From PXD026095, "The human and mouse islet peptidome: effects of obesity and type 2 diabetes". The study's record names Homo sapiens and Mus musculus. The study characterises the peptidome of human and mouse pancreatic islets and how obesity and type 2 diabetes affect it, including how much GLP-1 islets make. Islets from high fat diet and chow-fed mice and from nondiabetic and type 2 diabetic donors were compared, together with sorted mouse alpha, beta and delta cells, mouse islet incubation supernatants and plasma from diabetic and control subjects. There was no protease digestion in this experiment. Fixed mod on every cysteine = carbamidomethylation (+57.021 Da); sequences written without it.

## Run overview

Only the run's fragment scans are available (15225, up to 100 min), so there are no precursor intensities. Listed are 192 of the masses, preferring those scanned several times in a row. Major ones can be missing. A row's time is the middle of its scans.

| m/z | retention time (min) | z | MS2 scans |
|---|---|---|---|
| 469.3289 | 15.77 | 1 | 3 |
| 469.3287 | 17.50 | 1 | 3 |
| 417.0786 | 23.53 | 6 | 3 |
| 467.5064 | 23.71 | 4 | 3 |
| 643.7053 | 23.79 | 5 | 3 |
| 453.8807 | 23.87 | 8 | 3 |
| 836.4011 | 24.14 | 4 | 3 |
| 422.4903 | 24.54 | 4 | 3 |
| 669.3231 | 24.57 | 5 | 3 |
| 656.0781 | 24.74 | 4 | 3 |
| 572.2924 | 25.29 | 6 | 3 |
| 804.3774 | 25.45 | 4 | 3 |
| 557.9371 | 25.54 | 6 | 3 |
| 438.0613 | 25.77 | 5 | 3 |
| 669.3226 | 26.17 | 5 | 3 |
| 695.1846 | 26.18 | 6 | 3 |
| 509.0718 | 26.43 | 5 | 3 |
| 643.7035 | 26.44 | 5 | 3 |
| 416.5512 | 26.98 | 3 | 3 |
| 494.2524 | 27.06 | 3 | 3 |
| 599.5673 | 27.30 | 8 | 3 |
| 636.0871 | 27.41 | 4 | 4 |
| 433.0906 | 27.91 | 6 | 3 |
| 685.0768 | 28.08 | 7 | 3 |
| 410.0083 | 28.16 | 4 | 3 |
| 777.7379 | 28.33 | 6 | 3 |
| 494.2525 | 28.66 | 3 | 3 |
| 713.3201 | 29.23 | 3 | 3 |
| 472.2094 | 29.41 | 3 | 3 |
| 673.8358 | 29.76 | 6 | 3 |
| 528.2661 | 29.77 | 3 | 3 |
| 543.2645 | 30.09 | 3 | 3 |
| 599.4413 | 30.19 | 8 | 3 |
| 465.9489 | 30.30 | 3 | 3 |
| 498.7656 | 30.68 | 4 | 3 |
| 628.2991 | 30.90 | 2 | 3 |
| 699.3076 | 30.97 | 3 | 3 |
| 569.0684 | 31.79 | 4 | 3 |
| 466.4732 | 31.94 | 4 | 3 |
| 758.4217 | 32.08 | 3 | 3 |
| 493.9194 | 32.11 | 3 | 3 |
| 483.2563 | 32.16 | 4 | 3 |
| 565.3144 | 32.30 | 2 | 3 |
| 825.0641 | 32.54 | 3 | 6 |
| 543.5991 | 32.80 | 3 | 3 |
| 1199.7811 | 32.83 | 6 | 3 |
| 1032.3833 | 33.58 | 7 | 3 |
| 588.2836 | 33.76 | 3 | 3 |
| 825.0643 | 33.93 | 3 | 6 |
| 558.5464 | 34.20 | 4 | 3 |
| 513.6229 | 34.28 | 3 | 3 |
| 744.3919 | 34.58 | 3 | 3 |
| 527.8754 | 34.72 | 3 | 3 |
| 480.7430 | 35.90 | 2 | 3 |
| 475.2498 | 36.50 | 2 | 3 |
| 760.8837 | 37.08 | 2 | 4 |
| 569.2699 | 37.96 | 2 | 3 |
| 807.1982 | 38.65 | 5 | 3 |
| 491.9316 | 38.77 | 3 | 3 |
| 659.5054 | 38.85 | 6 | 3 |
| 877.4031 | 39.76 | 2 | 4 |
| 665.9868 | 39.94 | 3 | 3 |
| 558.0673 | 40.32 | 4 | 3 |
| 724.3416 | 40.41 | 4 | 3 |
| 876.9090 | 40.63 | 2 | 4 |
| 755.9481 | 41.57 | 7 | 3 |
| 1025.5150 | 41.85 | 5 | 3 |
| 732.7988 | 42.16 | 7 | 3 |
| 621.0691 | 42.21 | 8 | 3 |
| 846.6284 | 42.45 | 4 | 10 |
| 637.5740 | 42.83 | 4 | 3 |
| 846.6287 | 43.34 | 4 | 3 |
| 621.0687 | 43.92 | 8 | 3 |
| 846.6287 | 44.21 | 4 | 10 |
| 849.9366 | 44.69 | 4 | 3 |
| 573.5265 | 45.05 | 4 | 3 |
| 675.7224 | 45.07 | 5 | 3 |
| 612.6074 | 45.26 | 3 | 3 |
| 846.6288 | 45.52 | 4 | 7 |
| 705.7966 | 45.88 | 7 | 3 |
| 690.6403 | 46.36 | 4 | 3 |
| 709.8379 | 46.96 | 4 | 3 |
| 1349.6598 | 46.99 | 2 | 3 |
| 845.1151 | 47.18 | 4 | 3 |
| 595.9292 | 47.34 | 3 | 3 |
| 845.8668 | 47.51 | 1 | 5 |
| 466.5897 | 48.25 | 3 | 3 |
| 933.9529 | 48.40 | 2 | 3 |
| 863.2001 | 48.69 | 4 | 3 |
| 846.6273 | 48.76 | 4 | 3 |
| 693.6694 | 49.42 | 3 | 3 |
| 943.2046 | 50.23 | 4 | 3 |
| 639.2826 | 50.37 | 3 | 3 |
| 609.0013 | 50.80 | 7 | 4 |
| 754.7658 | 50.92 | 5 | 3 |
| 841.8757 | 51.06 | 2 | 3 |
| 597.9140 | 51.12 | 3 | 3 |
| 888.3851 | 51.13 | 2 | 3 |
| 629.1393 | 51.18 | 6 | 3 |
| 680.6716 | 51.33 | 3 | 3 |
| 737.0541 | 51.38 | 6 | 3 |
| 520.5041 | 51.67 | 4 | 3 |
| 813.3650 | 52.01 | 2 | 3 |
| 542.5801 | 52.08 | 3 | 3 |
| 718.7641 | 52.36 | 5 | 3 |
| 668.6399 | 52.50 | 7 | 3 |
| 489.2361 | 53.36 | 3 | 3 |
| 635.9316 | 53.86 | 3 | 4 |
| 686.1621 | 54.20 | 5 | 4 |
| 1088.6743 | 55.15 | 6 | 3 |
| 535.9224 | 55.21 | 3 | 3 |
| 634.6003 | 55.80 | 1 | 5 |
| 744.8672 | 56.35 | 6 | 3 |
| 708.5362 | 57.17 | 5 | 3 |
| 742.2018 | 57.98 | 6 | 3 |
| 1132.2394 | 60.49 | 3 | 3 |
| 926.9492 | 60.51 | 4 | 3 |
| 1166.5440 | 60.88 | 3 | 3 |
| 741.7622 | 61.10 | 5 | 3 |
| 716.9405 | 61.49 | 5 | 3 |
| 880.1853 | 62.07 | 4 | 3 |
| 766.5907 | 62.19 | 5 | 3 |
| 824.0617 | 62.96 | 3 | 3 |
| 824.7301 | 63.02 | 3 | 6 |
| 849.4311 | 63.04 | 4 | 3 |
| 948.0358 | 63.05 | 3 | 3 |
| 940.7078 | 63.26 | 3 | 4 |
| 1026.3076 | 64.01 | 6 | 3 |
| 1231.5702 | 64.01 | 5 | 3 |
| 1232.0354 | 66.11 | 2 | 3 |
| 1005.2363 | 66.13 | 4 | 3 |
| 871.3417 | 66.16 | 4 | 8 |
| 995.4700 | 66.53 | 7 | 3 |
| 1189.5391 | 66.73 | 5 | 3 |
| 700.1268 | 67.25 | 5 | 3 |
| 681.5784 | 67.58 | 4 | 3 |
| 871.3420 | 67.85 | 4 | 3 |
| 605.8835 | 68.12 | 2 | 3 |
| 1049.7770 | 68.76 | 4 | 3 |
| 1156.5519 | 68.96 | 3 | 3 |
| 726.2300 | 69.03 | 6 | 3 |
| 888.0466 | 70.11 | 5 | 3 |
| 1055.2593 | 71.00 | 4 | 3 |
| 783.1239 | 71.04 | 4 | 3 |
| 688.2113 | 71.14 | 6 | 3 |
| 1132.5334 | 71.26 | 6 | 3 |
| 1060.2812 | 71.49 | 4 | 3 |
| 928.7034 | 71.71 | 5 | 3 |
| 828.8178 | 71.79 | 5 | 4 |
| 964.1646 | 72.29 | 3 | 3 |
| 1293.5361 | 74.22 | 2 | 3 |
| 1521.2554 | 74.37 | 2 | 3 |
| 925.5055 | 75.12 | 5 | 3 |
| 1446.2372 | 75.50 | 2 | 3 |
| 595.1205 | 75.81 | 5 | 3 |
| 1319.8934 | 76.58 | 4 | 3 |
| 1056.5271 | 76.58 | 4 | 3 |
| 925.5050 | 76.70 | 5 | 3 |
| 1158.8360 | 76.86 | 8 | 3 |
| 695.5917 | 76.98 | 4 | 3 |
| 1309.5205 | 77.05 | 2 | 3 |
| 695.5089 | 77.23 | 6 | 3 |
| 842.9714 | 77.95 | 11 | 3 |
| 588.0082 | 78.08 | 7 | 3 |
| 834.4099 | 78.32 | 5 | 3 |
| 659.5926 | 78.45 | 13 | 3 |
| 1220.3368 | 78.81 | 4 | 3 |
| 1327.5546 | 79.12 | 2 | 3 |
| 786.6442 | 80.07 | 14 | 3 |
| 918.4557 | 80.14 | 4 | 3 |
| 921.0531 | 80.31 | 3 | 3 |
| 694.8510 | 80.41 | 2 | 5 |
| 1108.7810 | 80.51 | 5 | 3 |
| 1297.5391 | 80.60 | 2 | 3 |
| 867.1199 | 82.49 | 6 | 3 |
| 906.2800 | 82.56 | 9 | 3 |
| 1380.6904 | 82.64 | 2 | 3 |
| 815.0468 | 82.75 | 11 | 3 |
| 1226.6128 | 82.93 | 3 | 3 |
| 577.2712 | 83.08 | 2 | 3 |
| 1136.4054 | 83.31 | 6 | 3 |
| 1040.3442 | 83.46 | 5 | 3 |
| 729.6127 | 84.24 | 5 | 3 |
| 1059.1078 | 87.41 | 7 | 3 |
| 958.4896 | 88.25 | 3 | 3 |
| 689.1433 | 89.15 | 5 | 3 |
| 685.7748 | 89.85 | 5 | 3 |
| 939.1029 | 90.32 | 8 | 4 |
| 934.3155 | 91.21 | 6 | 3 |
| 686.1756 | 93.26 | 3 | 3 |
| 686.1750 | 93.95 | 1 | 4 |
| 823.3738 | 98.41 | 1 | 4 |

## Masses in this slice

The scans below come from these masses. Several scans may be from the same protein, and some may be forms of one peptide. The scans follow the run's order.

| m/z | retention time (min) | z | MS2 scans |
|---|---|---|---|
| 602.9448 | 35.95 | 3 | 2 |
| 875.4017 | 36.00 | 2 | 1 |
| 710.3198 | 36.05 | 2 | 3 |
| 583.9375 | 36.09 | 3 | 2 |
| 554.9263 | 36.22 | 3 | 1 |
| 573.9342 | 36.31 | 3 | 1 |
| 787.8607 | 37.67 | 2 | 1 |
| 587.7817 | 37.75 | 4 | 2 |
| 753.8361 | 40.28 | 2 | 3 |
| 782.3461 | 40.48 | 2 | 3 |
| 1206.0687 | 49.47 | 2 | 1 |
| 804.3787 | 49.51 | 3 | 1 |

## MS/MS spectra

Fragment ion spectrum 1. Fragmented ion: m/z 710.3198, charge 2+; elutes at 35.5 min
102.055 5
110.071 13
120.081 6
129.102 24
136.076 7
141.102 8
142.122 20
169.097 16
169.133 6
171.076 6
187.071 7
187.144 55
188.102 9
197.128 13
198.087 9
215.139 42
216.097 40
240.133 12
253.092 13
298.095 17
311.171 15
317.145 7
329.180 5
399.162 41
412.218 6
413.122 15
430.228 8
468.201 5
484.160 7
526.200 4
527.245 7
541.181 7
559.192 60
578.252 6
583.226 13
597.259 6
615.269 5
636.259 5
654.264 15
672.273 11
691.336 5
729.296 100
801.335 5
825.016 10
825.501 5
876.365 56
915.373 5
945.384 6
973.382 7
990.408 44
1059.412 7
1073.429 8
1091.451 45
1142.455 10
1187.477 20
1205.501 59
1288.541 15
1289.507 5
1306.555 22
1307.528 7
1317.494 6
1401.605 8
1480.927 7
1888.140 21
Likeliest peptide: ITNTNFGICHDAG 99%
From: Colipase (CLPS, P04118, Homo sapiens)
Matched peaks: 110.071 = imm(H) | 120.081 = imm(F) | 187.071 = internal DA | 187.144 = a2+ | 188.102 = internal TN-CO | 197.128 = b2-H2O+ | 198.087 = internal TN-H2O | 215.139 = b2+ | 216.097 = internal TN | 253.092 = internal HD | 298.095 = internal CH | 311.171 = b3-H2O+ | 317.145 = internal TNT | 329.180 = b3+ | 399.162 = y4+ | 412.218 = b4-H2O+ | 413.122 = internal CHD | 430.228 = b4+ | 468.201 = internal GICH | 484.160 = internal CHDA | 527.245 = b5-NH3+ | 541.181 = y5-H2O+ | 559.192 = y5+ | 654.264 = y6-H2O+ | 672.273 = y6+ | 691.336 = b6+ | 729.296 = y7+ | 876.365 = y8+ | 973.382 = y9-NH3+ | 990.408 = y9+ | 1091.451 = y10+ | 1187.477 = y11-H2O+ | 1205.501 = y11+ | 1288.541 = y12-H2O+ | 1289.507 = y12-NH3+ | 1306.555 = y12+

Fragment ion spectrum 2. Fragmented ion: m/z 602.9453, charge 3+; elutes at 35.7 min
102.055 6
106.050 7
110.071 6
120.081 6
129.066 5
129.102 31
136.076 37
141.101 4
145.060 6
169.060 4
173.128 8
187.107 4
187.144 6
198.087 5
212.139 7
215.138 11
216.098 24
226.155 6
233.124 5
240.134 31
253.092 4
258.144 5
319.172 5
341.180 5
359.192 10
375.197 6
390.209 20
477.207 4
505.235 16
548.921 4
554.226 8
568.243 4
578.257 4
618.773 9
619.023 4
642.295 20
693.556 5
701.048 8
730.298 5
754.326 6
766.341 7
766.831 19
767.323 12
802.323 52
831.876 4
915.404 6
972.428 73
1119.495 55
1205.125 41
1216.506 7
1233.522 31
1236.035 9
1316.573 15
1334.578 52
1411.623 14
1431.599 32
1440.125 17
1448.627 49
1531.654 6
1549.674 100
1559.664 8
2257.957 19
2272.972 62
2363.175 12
Likeliest peptide: GSITNTNFGICHDAGRS 99%
From: Colipase (CLPS, P04118, Homo sapiens)
Matched peaks: 106.050 = y1+ | 110.071 = imm(H) | 120.081 = imm(F) | 129.066 = internal AG | 145.060 = b2+ | 187.144 = internal IT-CO | 198.087 = internal TN-H2O | 215.138 = internal IT | 216.098 = internal TN | 240.134 = b3-H2O+ | 253.092 = internal HD | 258.144 = b3+ | 319.172 = y3+ | 341.180 = b4-H2O+ | 359.192 = b4+ | 390.209 = y4+ | 477.207 = internal NTNF | 505.235 = y5+ | 642.295 = y6+ | 766.341 = y14-H2O++ | 766.831 = y14-NH3++ | 802.323 = y7+ | 831.876 = y15++ | 915.404 = y8+ | 972.428 = y9+ | 1119.495 = y10+ | 1216.506 = y11-NH3+ | 1316.573 = y12-H2O+ | 1334.578 = y12+ | 1431.599 = y13-NH3+ | 1448.627 = y13+ | 1531.654 = y14-H2O+ | 1549.674 = y14+

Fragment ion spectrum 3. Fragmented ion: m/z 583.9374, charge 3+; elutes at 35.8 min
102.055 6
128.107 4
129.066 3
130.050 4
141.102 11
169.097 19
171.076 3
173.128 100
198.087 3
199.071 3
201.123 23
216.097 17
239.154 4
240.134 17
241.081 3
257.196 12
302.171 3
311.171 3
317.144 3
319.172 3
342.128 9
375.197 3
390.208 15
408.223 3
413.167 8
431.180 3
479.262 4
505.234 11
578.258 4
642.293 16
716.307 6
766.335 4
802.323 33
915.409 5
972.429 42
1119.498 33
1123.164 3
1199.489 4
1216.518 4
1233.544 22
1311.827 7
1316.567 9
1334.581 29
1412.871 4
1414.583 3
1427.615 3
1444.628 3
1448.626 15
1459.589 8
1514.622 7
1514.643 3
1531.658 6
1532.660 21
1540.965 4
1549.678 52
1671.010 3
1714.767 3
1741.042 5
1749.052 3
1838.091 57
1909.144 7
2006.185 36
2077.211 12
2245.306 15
Compared with scan 2, this peptide measures about 57.02 Da lighter. The peaks in common include scan 2's y6+, y7+, y8+, y9+, y10+, y12+, y13+ and y14+. Moved by the same mass: scan 2's b3+ to 201.123 (b2+ here), b4+ to 302.171 (b3+ here).
Likeliest peptide: SITNTNFGICHDAGRS 99%
From: Colipase (CLPS, P04118, Homo sapiens)
Matched peaks: 129.066 = internal AG | 173.128 = a2+ | 198.087 = internal TN-H2O | 201.123 = b2+ | 216.097 = internal TN | 302.171 = b3+ | 317.144 = internal TNT | 319.172 = y3+ | 390.208 = y4+ | 505.234 = y5+ | 578.258 = precursor-NH3+++ | 642.293 = y6+ | 766.335 = y14-H2O++ | 802.323 = y7+ | 915.409 = y8+ | 972.429 = y9+ | 1119.498 = y10+ | 1216.518 = y11-NH3+ | 1233.544 = y11+ | 1316.567 = y12-H2O+ | 1334.581 = y12+ | 1448.626 = y13+ | 1531.658 = y14-H2O+ | 1532.660 = y14-NH3+ | 1549.678 = y14+

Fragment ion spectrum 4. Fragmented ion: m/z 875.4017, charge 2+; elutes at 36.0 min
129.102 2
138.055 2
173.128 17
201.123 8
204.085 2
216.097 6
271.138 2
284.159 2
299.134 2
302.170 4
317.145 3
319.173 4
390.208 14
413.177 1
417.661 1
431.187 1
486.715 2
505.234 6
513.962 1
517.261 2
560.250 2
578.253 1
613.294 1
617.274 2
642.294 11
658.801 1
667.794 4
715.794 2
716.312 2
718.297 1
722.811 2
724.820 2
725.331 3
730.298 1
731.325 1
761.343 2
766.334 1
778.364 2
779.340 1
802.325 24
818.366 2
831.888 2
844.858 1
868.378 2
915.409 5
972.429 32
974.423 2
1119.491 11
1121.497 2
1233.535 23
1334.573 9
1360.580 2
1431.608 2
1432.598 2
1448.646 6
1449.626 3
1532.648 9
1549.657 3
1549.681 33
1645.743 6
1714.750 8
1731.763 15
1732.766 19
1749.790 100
Same neutral mass as scan 3, in a different charge state and at about the same time. The peaks in common include scan 3's y7+, y8+, y9+, y10+, y11+, y12+, y13+ and y14+.
Likeliest peptide: SITNTNFGICHDAGRS 99%
From: Colipase (CLPS, P04118, Homo sapiens)
Matched peaks: 173.128 = a2+ | 201.123 = b2+ | 216.097 = internal TN | 284.159 = b3-H2O+ | 299.134 = internal TNT-H2O | 302.170 = b3+ | 317.145 = internal TNT | 319.173 = y3+ | 390.208 = y4+ | 431.187 = internal TNTN | 486.715 = y9++ | 505.234 = y5+ | 517.261 = b5+ | 560.250 = y10++ | 613.294 = b6-H2O+ | 617.274 = y11++ | 642.294 = y6+ | 658.801 = y12-H2O++ | 667.794 = y12++ | 716.312 = b13++ | 724.820 = y13++ | 761.343 = b7-NH3+ | 766.334 = y14-H2O++ | 778.364 = b7+ | 802.325 = y7+ | 818.366 = b8-NH3+ | 831.888 = y15++ | 915.409 = y8+ | 972.429 = y9+ | 1119.491 = y10+ | 1233.535 = y11+ | 1334.573 = y12+ | 1360.580 = b12+ | 1431.608 = b13+ | 1448.646 = y13+ | 1532.648 = y14-NH3+ | 1549.681 = y14+ | 1645.743 = y15-NH3+ | 1749.790 = precursor+

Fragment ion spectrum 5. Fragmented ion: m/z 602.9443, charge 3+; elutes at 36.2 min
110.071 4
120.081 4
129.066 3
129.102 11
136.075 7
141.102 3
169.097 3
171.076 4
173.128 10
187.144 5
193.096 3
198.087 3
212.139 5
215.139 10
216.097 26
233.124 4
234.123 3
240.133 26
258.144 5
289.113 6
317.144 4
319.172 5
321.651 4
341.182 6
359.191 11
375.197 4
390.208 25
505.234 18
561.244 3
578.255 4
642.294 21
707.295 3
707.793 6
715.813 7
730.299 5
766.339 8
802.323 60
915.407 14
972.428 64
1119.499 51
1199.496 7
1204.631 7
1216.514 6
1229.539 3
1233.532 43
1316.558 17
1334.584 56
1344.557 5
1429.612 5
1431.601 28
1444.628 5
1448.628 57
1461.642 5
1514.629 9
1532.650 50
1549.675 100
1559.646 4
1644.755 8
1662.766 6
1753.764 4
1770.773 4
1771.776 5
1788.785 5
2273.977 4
Same precursor as scan 2. Shared peaks include scan 2's y6+, y7+, y8+, y9+, y10+, y12+, y13+ and y14+.
Likeliest peptide: GSITNTNFGICHDAGRS 99%
From: Colipase (CLPS, P04118, Homo sapiens)
Matched peaks: 110.071 = imm(H) | 120.081 = imm(F) | 129.066 = internal AG | 187.144 = internal IT-CO | 198.087 = internal TN-H2O | 215.139 = internal IT | 216.097 = internal TN | 240.133 = b3-H2O+ | 258.144 = b3+ | 317.144 = internal TNT | 319.172 = y3+ | 321.651 = y6++ | 341.182 = b4-H2O+ | 359.191 = b4+ | 390.208 = y4+ | 505.234 = y5+ | 642.294 = y6+ | 715.813 = y13-H2O++ | 766.339 = y14-H2O++ | 802.323 = y7+ | 915.407 = y8+ | 972.428 = y9+ | 1119.499 = y10+ | 1216.514 = y11-NH3+ | 1233.532 = y11+ | 1334.584 = y12+ | 1431.601 = y13-NH3+ | 1448.628 = y13+ | 1532.650 = y14-NH3+ | 1549.675 = y14+ | 1644.755 = y15-H2O+ | 1662.766 = y15+

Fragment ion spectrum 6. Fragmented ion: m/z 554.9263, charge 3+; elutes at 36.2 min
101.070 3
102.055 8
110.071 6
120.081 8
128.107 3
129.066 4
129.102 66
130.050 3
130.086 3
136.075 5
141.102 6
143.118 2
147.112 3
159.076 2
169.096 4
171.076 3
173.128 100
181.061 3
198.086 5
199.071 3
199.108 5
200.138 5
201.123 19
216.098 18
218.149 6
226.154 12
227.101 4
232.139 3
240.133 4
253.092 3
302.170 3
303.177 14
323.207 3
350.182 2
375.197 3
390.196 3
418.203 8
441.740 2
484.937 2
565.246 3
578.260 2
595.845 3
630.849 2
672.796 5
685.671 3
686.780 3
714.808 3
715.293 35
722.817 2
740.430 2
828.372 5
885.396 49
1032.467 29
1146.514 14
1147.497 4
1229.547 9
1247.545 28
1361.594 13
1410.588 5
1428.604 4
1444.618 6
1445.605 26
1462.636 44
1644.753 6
Against scan 4, this peptide measures about 87.03 Da lighter. The peaks in common include that scan's b2+ and b3+. Shifted by that mass: scan 4's y3+ to 232.139 (y2+ here), y4+ to 303.177 (y3+ here), y5+ to 418.203 (y4+ here), y7+ to 715.293 (y6+ here), y8+ to 828.372 (y7+ here).
Likeliest peptide: SITNTNFGICHDAGR 99%
From: Colipase (CLPS, P04118, Homo sapiens)
Matched peaks: 101.070 = internal AG-CO | 110.071 = imm(H) | 120.081 = imm(F) | 129.066 = internal AG | 173.128 = a2+ | 198.086 = internal TN-H2O | 201.123 = b2+ | 216.098 = internal TN | 232.139 = y2+ | 253.092 = internal HD | 302.170 = b3+ | 303.177 = y3+ | 418.203 = y4+ | 565.246 = y10-NH3++ | 672.796 = y12-NH3++ | 715.293 = y6+ | 722.817 = y13-H2O++ | 828.372 = y7+ | 885.396 = y8+ | 1032.467 = y9+ | 1146.514 = y10+ | 1229.547 = y11-H2O+ | 1247.545 = y11+ | 1361.594 = y12+ | 1444.618 = y13-H2O+ | 1445.605 = y13-NH3+ | 1462.636 = y13+

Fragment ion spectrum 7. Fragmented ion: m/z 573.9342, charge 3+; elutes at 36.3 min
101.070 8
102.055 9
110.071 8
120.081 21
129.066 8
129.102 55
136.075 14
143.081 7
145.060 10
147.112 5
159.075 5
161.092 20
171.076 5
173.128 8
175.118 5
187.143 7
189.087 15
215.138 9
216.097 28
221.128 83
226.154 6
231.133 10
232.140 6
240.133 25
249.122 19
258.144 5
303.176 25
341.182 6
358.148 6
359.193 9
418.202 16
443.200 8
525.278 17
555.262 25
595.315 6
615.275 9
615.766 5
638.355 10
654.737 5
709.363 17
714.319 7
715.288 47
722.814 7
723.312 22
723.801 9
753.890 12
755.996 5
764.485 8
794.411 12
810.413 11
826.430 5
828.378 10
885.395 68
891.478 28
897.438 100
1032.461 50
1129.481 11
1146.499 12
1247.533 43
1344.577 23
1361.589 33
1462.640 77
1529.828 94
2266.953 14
Relative to scan 6, this peptide measures about 57.02 Da heavier. Recurring here: scan 6's y4+, y6+, y7+, y8+, y9+, y10+, y12+ and y13+. Shifted by that mass: that scan's b2+ to 258.144 (b3+ here), b3+ to 359.193 (b4+ here).
Likeliest peptide: GSITNTNFGICHDAGR 99%
From: Colipase (CLPS, P04118, Homo sapiens)
Matched peaks: 101.070 = internal AG-CO | 110.071 = imm(H) | 120.081 = imm(F) | 129.066 = internal AG | 145.060 = b2+ | 175.118 = y1+ | 187.143 = internal IT-CO | 215.138 = internal IT | 216.097 = internal TN | 232.140 = y2+ | 240.133 = b3-H2O+ | 258.144 = b3+ | 303.176 = y3+ | 341.182 = b4-H2O+ | 358.148 = y6++ | 359.193 = b4+ | 418.202 = y4+ | 443.200 = y8++ | 555.262 = y5+ | 615.275 = y11-H2O++ | 615.766 = y11-NH3++ | 715.288 = y6+ | 722.814 = y13-H2O++ | 723.312 = y13-NH3++ | 828.378 = y7+ | 885.395 = y8+ | 1032.461 = y9+ | 1129.481 = y10-NH3+ | 1146.499 = y10+ | 1344.577 = y12-NH3+ | 1361.589 = y12+ | 1462.640 = y13+

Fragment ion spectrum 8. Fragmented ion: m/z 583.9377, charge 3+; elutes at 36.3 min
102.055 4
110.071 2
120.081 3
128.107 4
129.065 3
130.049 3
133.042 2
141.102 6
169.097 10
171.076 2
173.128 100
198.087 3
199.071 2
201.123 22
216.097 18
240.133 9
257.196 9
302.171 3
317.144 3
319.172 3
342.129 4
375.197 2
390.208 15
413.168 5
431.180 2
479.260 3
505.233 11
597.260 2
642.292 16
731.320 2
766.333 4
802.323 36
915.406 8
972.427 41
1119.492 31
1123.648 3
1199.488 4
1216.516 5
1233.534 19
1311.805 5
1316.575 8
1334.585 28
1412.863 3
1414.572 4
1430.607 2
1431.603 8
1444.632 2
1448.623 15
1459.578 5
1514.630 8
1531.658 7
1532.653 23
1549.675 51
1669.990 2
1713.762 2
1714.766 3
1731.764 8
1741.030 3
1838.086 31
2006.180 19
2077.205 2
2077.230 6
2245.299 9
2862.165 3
The same precursor as scan 3. Shared peaks include scan 3's y7+, y8+, y9+, y10+, y11+, y12+, y13+ and y14+.
Likeliest peptide: SITNTNFGICHDAGRS 99%
From: Colipase (CLPS, P04118, Homo sapiens)
Matched peaks: 110.071 = imm(H) | 120.081 = imm(F) | 129.065 = internal AG | 133.042 = imm(C(cam)) | 173.128 = a2+ | 198.087 = internal TN-H2O | 201.123 = b2+ | 216.097 = internal TN | 302.171 = b3+ | 317.144 = internal TNT | 319.172 = y3+ | 390.208 = y4+ | 505.233 = y5+ | 642.292 = y6+ | 766.333 = y14-H2O++ | 802.323 = y7+ | 915.406 = y8+ | 972.427 = y9+ | 1119.492 = y10+ | 1216.516 = y11-NH3+ | 1233.534 = y11+ | 1316.575 = y12-H2O+ | 1334.585 = y12+ | 1430.607 = y13-H2O+ | 1431.603 = y13-NH3+ | 1448.623 = y13+ | 1531.658 = y14-H2O+ | 1532.653 = y14-NH3+ | 1549.675 = y14+

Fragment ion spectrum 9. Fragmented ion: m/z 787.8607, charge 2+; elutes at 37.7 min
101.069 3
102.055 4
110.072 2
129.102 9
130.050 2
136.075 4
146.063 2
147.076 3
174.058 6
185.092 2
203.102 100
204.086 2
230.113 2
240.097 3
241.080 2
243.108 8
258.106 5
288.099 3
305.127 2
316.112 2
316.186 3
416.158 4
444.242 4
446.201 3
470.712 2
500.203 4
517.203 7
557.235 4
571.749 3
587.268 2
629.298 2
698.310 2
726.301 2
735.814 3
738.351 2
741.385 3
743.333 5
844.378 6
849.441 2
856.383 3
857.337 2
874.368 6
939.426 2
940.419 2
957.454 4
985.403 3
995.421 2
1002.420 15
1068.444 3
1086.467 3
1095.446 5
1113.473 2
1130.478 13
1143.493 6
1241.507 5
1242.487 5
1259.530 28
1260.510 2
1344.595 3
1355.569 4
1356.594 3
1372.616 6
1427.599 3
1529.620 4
Likeliest peptide: (+42.01)-MNQTDKNQQEIPS 99%
From: Transmembrane protein 263 (TMEM263, Q8WUH6, Homo sapiens)
Matched peaks: 101.069 = imm(Q) | 102.055 = imm(E) | 146.063 = a1+ | 174.058 = b1+ | 185.092 = y2-H2O+ | 203.102 = y2+ | 230.113 = internal QT | 240.097 = internal QE-H2O | 243.108 = internal NQ | 258.106 = internal QE | 288.099 = b2+ | 316.186 = y3+ | 416.158 = b3+ | 517.203 = b4+ | 557.235 = b9-NH3++ | 857.337 = b7-NH3+ | 874.368 = b7+ | 985.403 = b8-NH3+ | 1002.420 = b8+ | 1113.473 = b9-NH3+ | 1130.478 = b9+ | 1241.507 = b10-H2O+ | 1242.487 = b10-NH3+ | 1259.530 = b10+ | 1355.569 = b11-NH3+ | 1372.616 = b11+

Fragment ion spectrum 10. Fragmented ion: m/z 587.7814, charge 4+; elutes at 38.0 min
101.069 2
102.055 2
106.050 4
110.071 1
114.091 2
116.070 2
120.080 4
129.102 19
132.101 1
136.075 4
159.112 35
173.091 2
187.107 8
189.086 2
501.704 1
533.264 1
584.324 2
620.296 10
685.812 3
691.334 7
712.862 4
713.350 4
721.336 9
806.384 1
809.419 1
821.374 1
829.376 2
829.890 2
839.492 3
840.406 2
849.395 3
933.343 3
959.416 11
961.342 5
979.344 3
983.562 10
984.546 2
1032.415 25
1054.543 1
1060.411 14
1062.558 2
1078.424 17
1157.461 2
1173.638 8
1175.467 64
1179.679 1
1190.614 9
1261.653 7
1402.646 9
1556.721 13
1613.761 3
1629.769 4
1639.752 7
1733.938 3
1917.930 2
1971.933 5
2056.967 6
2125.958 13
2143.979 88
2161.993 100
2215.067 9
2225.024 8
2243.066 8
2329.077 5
Likeliest peptide: SVSSSSYRRMFGGPGTASRPSSS 90%
From: Vimentin (VIM, P08670, Homo sapiens)
Matched peaks: 106.050 = y1+ | 120.080 = imm(F) | 136.075 = imm(Y) | 159.112 = a2+ | 173.091 = internal TA | 187.107 = b2+ | 533.264 = y5+ | 620.296 = y6+ | 691.334 = y7+ | 721.336 = y21+++ | 849.395 = y9+ | 1402.646 = b13+ | 1556.721 = b15+ | 1639.752 = b16-H2O+ | 1971.933 = b19+ | 2056.967 = y20-H2O+ | 2143.979 = y21-H2O+ | 2161.993 = y21+ | 2215.067 = a22+ | 2225.024 = b22-H2O+ | 2243.066 = b22+

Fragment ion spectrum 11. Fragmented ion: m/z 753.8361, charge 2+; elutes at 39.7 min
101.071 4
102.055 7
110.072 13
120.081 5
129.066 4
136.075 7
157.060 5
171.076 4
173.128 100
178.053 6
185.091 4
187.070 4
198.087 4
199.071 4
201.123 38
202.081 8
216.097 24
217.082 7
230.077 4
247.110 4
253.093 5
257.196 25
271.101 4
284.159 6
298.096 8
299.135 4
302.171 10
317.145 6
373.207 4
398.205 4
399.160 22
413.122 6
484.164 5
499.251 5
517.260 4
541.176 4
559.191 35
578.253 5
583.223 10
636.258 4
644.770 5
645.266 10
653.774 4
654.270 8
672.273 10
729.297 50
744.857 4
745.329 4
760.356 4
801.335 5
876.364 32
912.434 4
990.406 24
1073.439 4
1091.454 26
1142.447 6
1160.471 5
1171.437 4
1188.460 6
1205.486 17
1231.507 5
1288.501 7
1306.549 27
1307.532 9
Compared with scan 1, the neutral mass is about 87.03 Da heavier. The peaks in common include that scan's y5+, y6+, y7+, y8+, y9+, y10+, y11+ and y12+. Moved by the same mass: that scan's b2+ to 302.171 (b3+ here), b4+ to 517.260 (b5+ here).
Likeliest peptide: SITNTNFGICHDAG 99%
From: Colipase (CLPS, P04118, Homo sapiens)
Matched peaks: 110.072 = imm(H) | 120.081 = imm(F) | 129.066 = y2-H2O+ | 173.128 = a2+ | 187.070 = internal DA | 198.087 = internal TN-H2O | 201.123 = b2+ | 216.097 = internal TN | 253.093 = internal HD | 284.159 = b3-H2O+ | 298.096 = internal CH | 299.135 = internal TNT-H2O | 302.171 = b3+ | 317.145 = internal TNT | 398.205 = b4-H2O+ | 399.160 = y4+ | 413.122 = internal CHD | 499.251 = b5-H2O+ | 517.260 = b5+ | 541.176 = y5-H2O+ | 559.191 = y5+ | 644.770 = y12-H2O++ | 645.266 = y12-NH3++ | 653.774 = y12++ | 654.270 = y6-H2O+ | 672.273 = y6+ | 729.297 = y7+ | 760.356 = b7-H2O+ | 876.364 = y8+ | 990.406 = y9+ | 1073.439 = y10-H2O+ | 1091.454 = y10+ | 1188.460 = y11-NH3+ | 1205.486 = y11+ | 1306.549 = y12+

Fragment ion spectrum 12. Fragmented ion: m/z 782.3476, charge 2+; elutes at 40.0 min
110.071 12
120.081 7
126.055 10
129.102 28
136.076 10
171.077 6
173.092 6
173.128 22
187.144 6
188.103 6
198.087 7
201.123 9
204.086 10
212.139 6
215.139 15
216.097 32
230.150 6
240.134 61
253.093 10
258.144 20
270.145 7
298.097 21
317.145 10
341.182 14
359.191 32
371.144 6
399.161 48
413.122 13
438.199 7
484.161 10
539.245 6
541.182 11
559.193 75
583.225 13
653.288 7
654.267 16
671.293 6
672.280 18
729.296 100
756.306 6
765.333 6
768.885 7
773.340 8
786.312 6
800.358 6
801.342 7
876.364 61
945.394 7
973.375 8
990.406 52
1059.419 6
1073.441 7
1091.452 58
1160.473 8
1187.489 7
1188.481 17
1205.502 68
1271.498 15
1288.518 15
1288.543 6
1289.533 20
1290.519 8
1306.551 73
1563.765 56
Against scan 11, this peptide measures about 57.02 Da heavier. Recurring here: that scan's y5+, y6+, y7+, y8+, y9+, y10+, y11+ and y12+. Moved by the same mass: that scan's b2+ to 258.144 (b3+ here), b3+ to 359.191 (b4+ here).
Likeliest peptide: GSITNTNFGICHDAG 99%
From: Colipase (CLPS, P04118, Homo sapiens)
Matched peaks: 110.071 = imm(H) | 120.081 = imm(F) | 173.128 = internal SI-CO | 187.144 = internal IT-CO | 188.103 = internal TN-CO | 198.087 = internal TN-H2O | 201.123 = internal SI | 215.139 = internal IT | 216.097 = internal TN | 230.150 = a3+ | 240.134 = b3-H2O+ | 253.093 = internal HD | 258.144 = b3+ | 298.097 = internal CH | 317.145 = internal TNT | 341.182 = b4-H2O+ | 359.191 = b4+ | 399.161 = y4+ | 413.122 = internal CHD | 484.161 = internal CHDA | 541.182 = y5-H2O+ | 559.193 = y5+ | 654.267 = y6-H2O+ | 671.293 = b7-NH3+ | 672.280 = y6+ | 729.296 = y7+ | 773.340 = precursor-H2O++ | 876.364 = y8+ | 973.375 = y9-NH3+ | 990.406 = y9+ | 1073.441 = y10-H2O+ | 1091.452 = y10+ | 1187.489 = y11-H2O+ | 1188.481 = y11-NH3+ | 1205.502 = y11+ | 1288.543 = y12-H2O+ | 1289.533 = y12-NH3+ | 1306.551 = y12+

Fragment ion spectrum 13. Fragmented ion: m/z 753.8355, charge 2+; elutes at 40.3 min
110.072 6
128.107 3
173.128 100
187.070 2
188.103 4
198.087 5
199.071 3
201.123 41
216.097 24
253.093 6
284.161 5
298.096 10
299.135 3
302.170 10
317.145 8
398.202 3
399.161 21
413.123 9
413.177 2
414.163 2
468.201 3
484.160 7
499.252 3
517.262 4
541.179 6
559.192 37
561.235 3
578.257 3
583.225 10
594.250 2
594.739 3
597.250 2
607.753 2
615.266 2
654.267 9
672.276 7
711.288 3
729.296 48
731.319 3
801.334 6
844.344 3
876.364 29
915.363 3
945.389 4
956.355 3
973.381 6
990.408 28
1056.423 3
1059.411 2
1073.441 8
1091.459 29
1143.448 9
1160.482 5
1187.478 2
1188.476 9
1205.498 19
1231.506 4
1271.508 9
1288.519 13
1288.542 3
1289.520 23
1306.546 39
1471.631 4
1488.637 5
The same precursor as scan 11. Recurring here: scan 11's y5+, y6+, y7+, y8+, y9+, y10+, y11+ and y12+.
Likeliest peptide: SITNTNFGICHDAG 99%
From: Colipase (CLPS, P04118, Homo sapiens)
Matched peaks: 110.072 = imm(H) | 173.128 = a2+ | 187.070 = internal DA | 188.103 = internal TN-CO | 198.087 = internal TN-H2O | 201.123 = b2+ | 216.097 = internal TN | 253.093 = internal HD | 284.161 = b3-H2O+ | 298.096 = internal CH | 299.135 = internal TNT-H2O | 302.170 = b3+ | 317.145 = internal TNT | 398.202 = b4-H2O+ | 399.161 = y4+ | 413.123 = internal CHD | 468.201 = internal GICH | 484.160 = internal CHDA | 499.252 = b5-H2O+ | 517.262 = b5+ | 541.179 = y5-H2O+ | 559.192 = y5+ | 594.250 = y11-H2O++ | 594.739 = y11-NH3++ | 654.267 = y6-H2O+ | 672.276 = y6+ | 711.288 = y7-H2O+ | 729.296 = y7+ | 876.364 = y8+ | 973.381 = y9-NH3+ | 990.408 = y9+ | 1073.441 = y10-H2O+ | 1091.459 = y10+ | 1187.478 = y11-H2O+ | 1188.476 = y11-NH3+ | 1205.498 = y11+ | 1288.542 = y12-H2O+ | 1289.520 = y12-NH3+ | 1306.546 = y12+

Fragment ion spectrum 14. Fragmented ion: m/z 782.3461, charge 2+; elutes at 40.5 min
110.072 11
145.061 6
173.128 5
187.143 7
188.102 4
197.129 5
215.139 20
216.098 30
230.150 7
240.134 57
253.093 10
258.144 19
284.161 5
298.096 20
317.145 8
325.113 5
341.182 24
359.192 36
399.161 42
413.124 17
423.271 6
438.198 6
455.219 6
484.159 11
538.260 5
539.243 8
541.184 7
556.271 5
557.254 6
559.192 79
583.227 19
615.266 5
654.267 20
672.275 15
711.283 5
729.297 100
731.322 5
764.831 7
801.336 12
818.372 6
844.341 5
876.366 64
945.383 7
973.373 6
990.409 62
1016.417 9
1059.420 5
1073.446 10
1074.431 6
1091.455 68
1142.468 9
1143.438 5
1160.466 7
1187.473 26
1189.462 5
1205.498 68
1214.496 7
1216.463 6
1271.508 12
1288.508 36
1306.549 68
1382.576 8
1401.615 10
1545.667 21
Same precursor as scan 12. Shared peaks include that scan's y5+, y6+, y7+, y8+, y9+, y10+, y11+ and y12+.
Likeliest peptide: GSITNTNFGICHDAG 99%
From: Colipase (CLPS, P04118, Homo sapiens)
Matched peaks: 110.072 = imm(H) | 145.061 = b2+ | 187.143 = internal IT-CO | 188.102 = internal TN-CO | 197.129 = internal IT-H2O | 215.139 = internal IT | 216.098 = internal TN | 230.150 = a3+ | 240.134 = b3-H2O+ | 253.093 = internal HD | 258.144 = b3+ | 298.096 = internal CH | 317.145 = internal TNT | 341.182 = b4-H2O+ | 359.192 = b4+ | 399.161 = y4+ | 413.124 = internal CHD | 455.219 = b5-H2O+ | 484.159 = internal CHDA | 541.184 = y5-H2O+ | 556.271 = b6-H2O+ | 557.254 = b6-NH3+ | 559.192 = y5+ | 654.267 = y6-H2O+ | 672.275 = y6+ | 711.283 = y7-H2O+ | 729.297 = y7+ | 818.372 = b8-NH3+ | 876.366 = y8+ | 973.373 = y9-NH3+ | 990.409 = y9+ | 1073.446 = y10-H2O+ | 1074.431 = y10-NH3+ | 1091.455 = y10+ | 1205.498 = y11+ | 1306.549 = y12+ | 1401.615 = y13-H2O+

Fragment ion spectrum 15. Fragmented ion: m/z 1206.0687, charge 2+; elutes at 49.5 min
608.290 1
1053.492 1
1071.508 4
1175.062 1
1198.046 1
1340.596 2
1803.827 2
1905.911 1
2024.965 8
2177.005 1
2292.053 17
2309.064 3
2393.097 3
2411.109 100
Likeliest peptide: (+42.01)-ASADSRRVADGGGAGGTFQPYLDT 60%
From: Signal recognition particle receptor subunit beta (SRPRB, Q9Y5M8, Homo sapiens), if the peptide is right
Matched peaks: 608.290 = y5+ | 1053.492 = b10-H2O+ | 1071.508 = b10+ | 1340.596 = y14+ | 1803.827 = b19+ | 2024.965 = y20+ | 2177.005 = b22+ | 2292.053 = b23+ | 2411.109 = precursor+

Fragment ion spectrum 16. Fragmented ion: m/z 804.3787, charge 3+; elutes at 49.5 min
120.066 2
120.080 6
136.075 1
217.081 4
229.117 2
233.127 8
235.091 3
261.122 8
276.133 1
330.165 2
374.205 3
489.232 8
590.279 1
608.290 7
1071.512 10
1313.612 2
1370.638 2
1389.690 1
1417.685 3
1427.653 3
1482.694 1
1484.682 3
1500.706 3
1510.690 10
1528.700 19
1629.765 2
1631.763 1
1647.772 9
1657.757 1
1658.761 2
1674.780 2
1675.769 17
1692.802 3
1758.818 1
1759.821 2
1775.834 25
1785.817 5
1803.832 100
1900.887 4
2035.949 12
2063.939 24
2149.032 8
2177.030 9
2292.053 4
Likeliest peptide: (+42.01)-ASADSRRVADGGGAGGTFQPYLDT 90%
From: Signal recognition particle receptor subunit beta (SRPRB, Q9Y5M8, Homo sapiens)
Matched peaks: 120.066 = y1+ | 120.080 = imm(F) | 136.075 = imm(Y) | 217.081 = y2-H2O+ | 229.117 = internal LD | 233.127 = internal PY-CO | 235.091 = y2+ | 261.122 = internal PY | 276.133 = internal FQ | 330.165 = y3-H2O+ | 374.205 = internal PYL | 489.232 = internal PYLD | 590.279 = y5-H2O+ | 608.290 = y5+ | 1071.512 = b10+ | 1313.612 = b14+ | 1370.638 = b15+ | 1427.653 = b16+ | 1500.706 = a17+ | 1510.690 = b17-H2O+ | 1528.700 = b17+ | 1647.772 = a18+ | 1657.757 = b18-H2O+ | 1658.761 = b18-H2O+ isotope | 1675.769 = b18+ | 1775.834 = a19+ | 1785.817 = b19-H2O+ | 1803.832 = b19+ | 1900.887 = b20+ | 2035.949 = a21+ | 2063.939 = b21+ | 2149.032 = a22+ | 2177.030 = b22+ | 2292.053 = b23+

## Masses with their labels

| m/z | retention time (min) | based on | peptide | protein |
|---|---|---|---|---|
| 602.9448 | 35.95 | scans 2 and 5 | GSITNTNFGICHDAGRS | CLPS |
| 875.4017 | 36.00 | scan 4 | SITNTNFGICHDAGRS | CLPS |
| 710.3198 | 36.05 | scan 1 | ITNTNFGICHDAG | CLPS |
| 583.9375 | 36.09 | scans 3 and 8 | SITNTNFGICHDAGRS | CLPS |
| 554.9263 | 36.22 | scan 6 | SITNTNFGICHDAGR | CLPS |
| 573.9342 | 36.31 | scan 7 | GSITNTNFGICHDAGR | CLPS |
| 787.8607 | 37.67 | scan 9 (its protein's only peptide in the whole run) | (+42.01)-MNQTDKNQQEIPS | TMEM263 (rests on one peptide) |
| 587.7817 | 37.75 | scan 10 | SVSSSSYRRMFGGPGTASRPSSS | VIM |
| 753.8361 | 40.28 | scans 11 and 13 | SITNTNFGICHDAG | CLPS |
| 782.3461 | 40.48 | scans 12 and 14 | GSITNTNFGICHDAG | CLPS |
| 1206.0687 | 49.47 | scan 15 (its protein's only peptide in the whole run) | (+42.01)-ASADSRRVADGGGAGGTFQPYLDT (uncertain) | SRPRB, if the peptide is right (rests on one peptide) |
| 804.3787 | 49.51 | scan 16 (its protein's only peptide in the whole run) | (+42.01)-ASADSRRVADGGGAGGTFQPYLDT | SRPRB (rests on one peptide) |

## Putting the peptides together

- Scans 1, 2, 3, 4, 5, 6, 7, 8, 11, 12, 13 and 14: 7 peptides of Colipase (CLPS, P04118, Homo sapiens). These scans cover residues 94-110 of its 112 residues.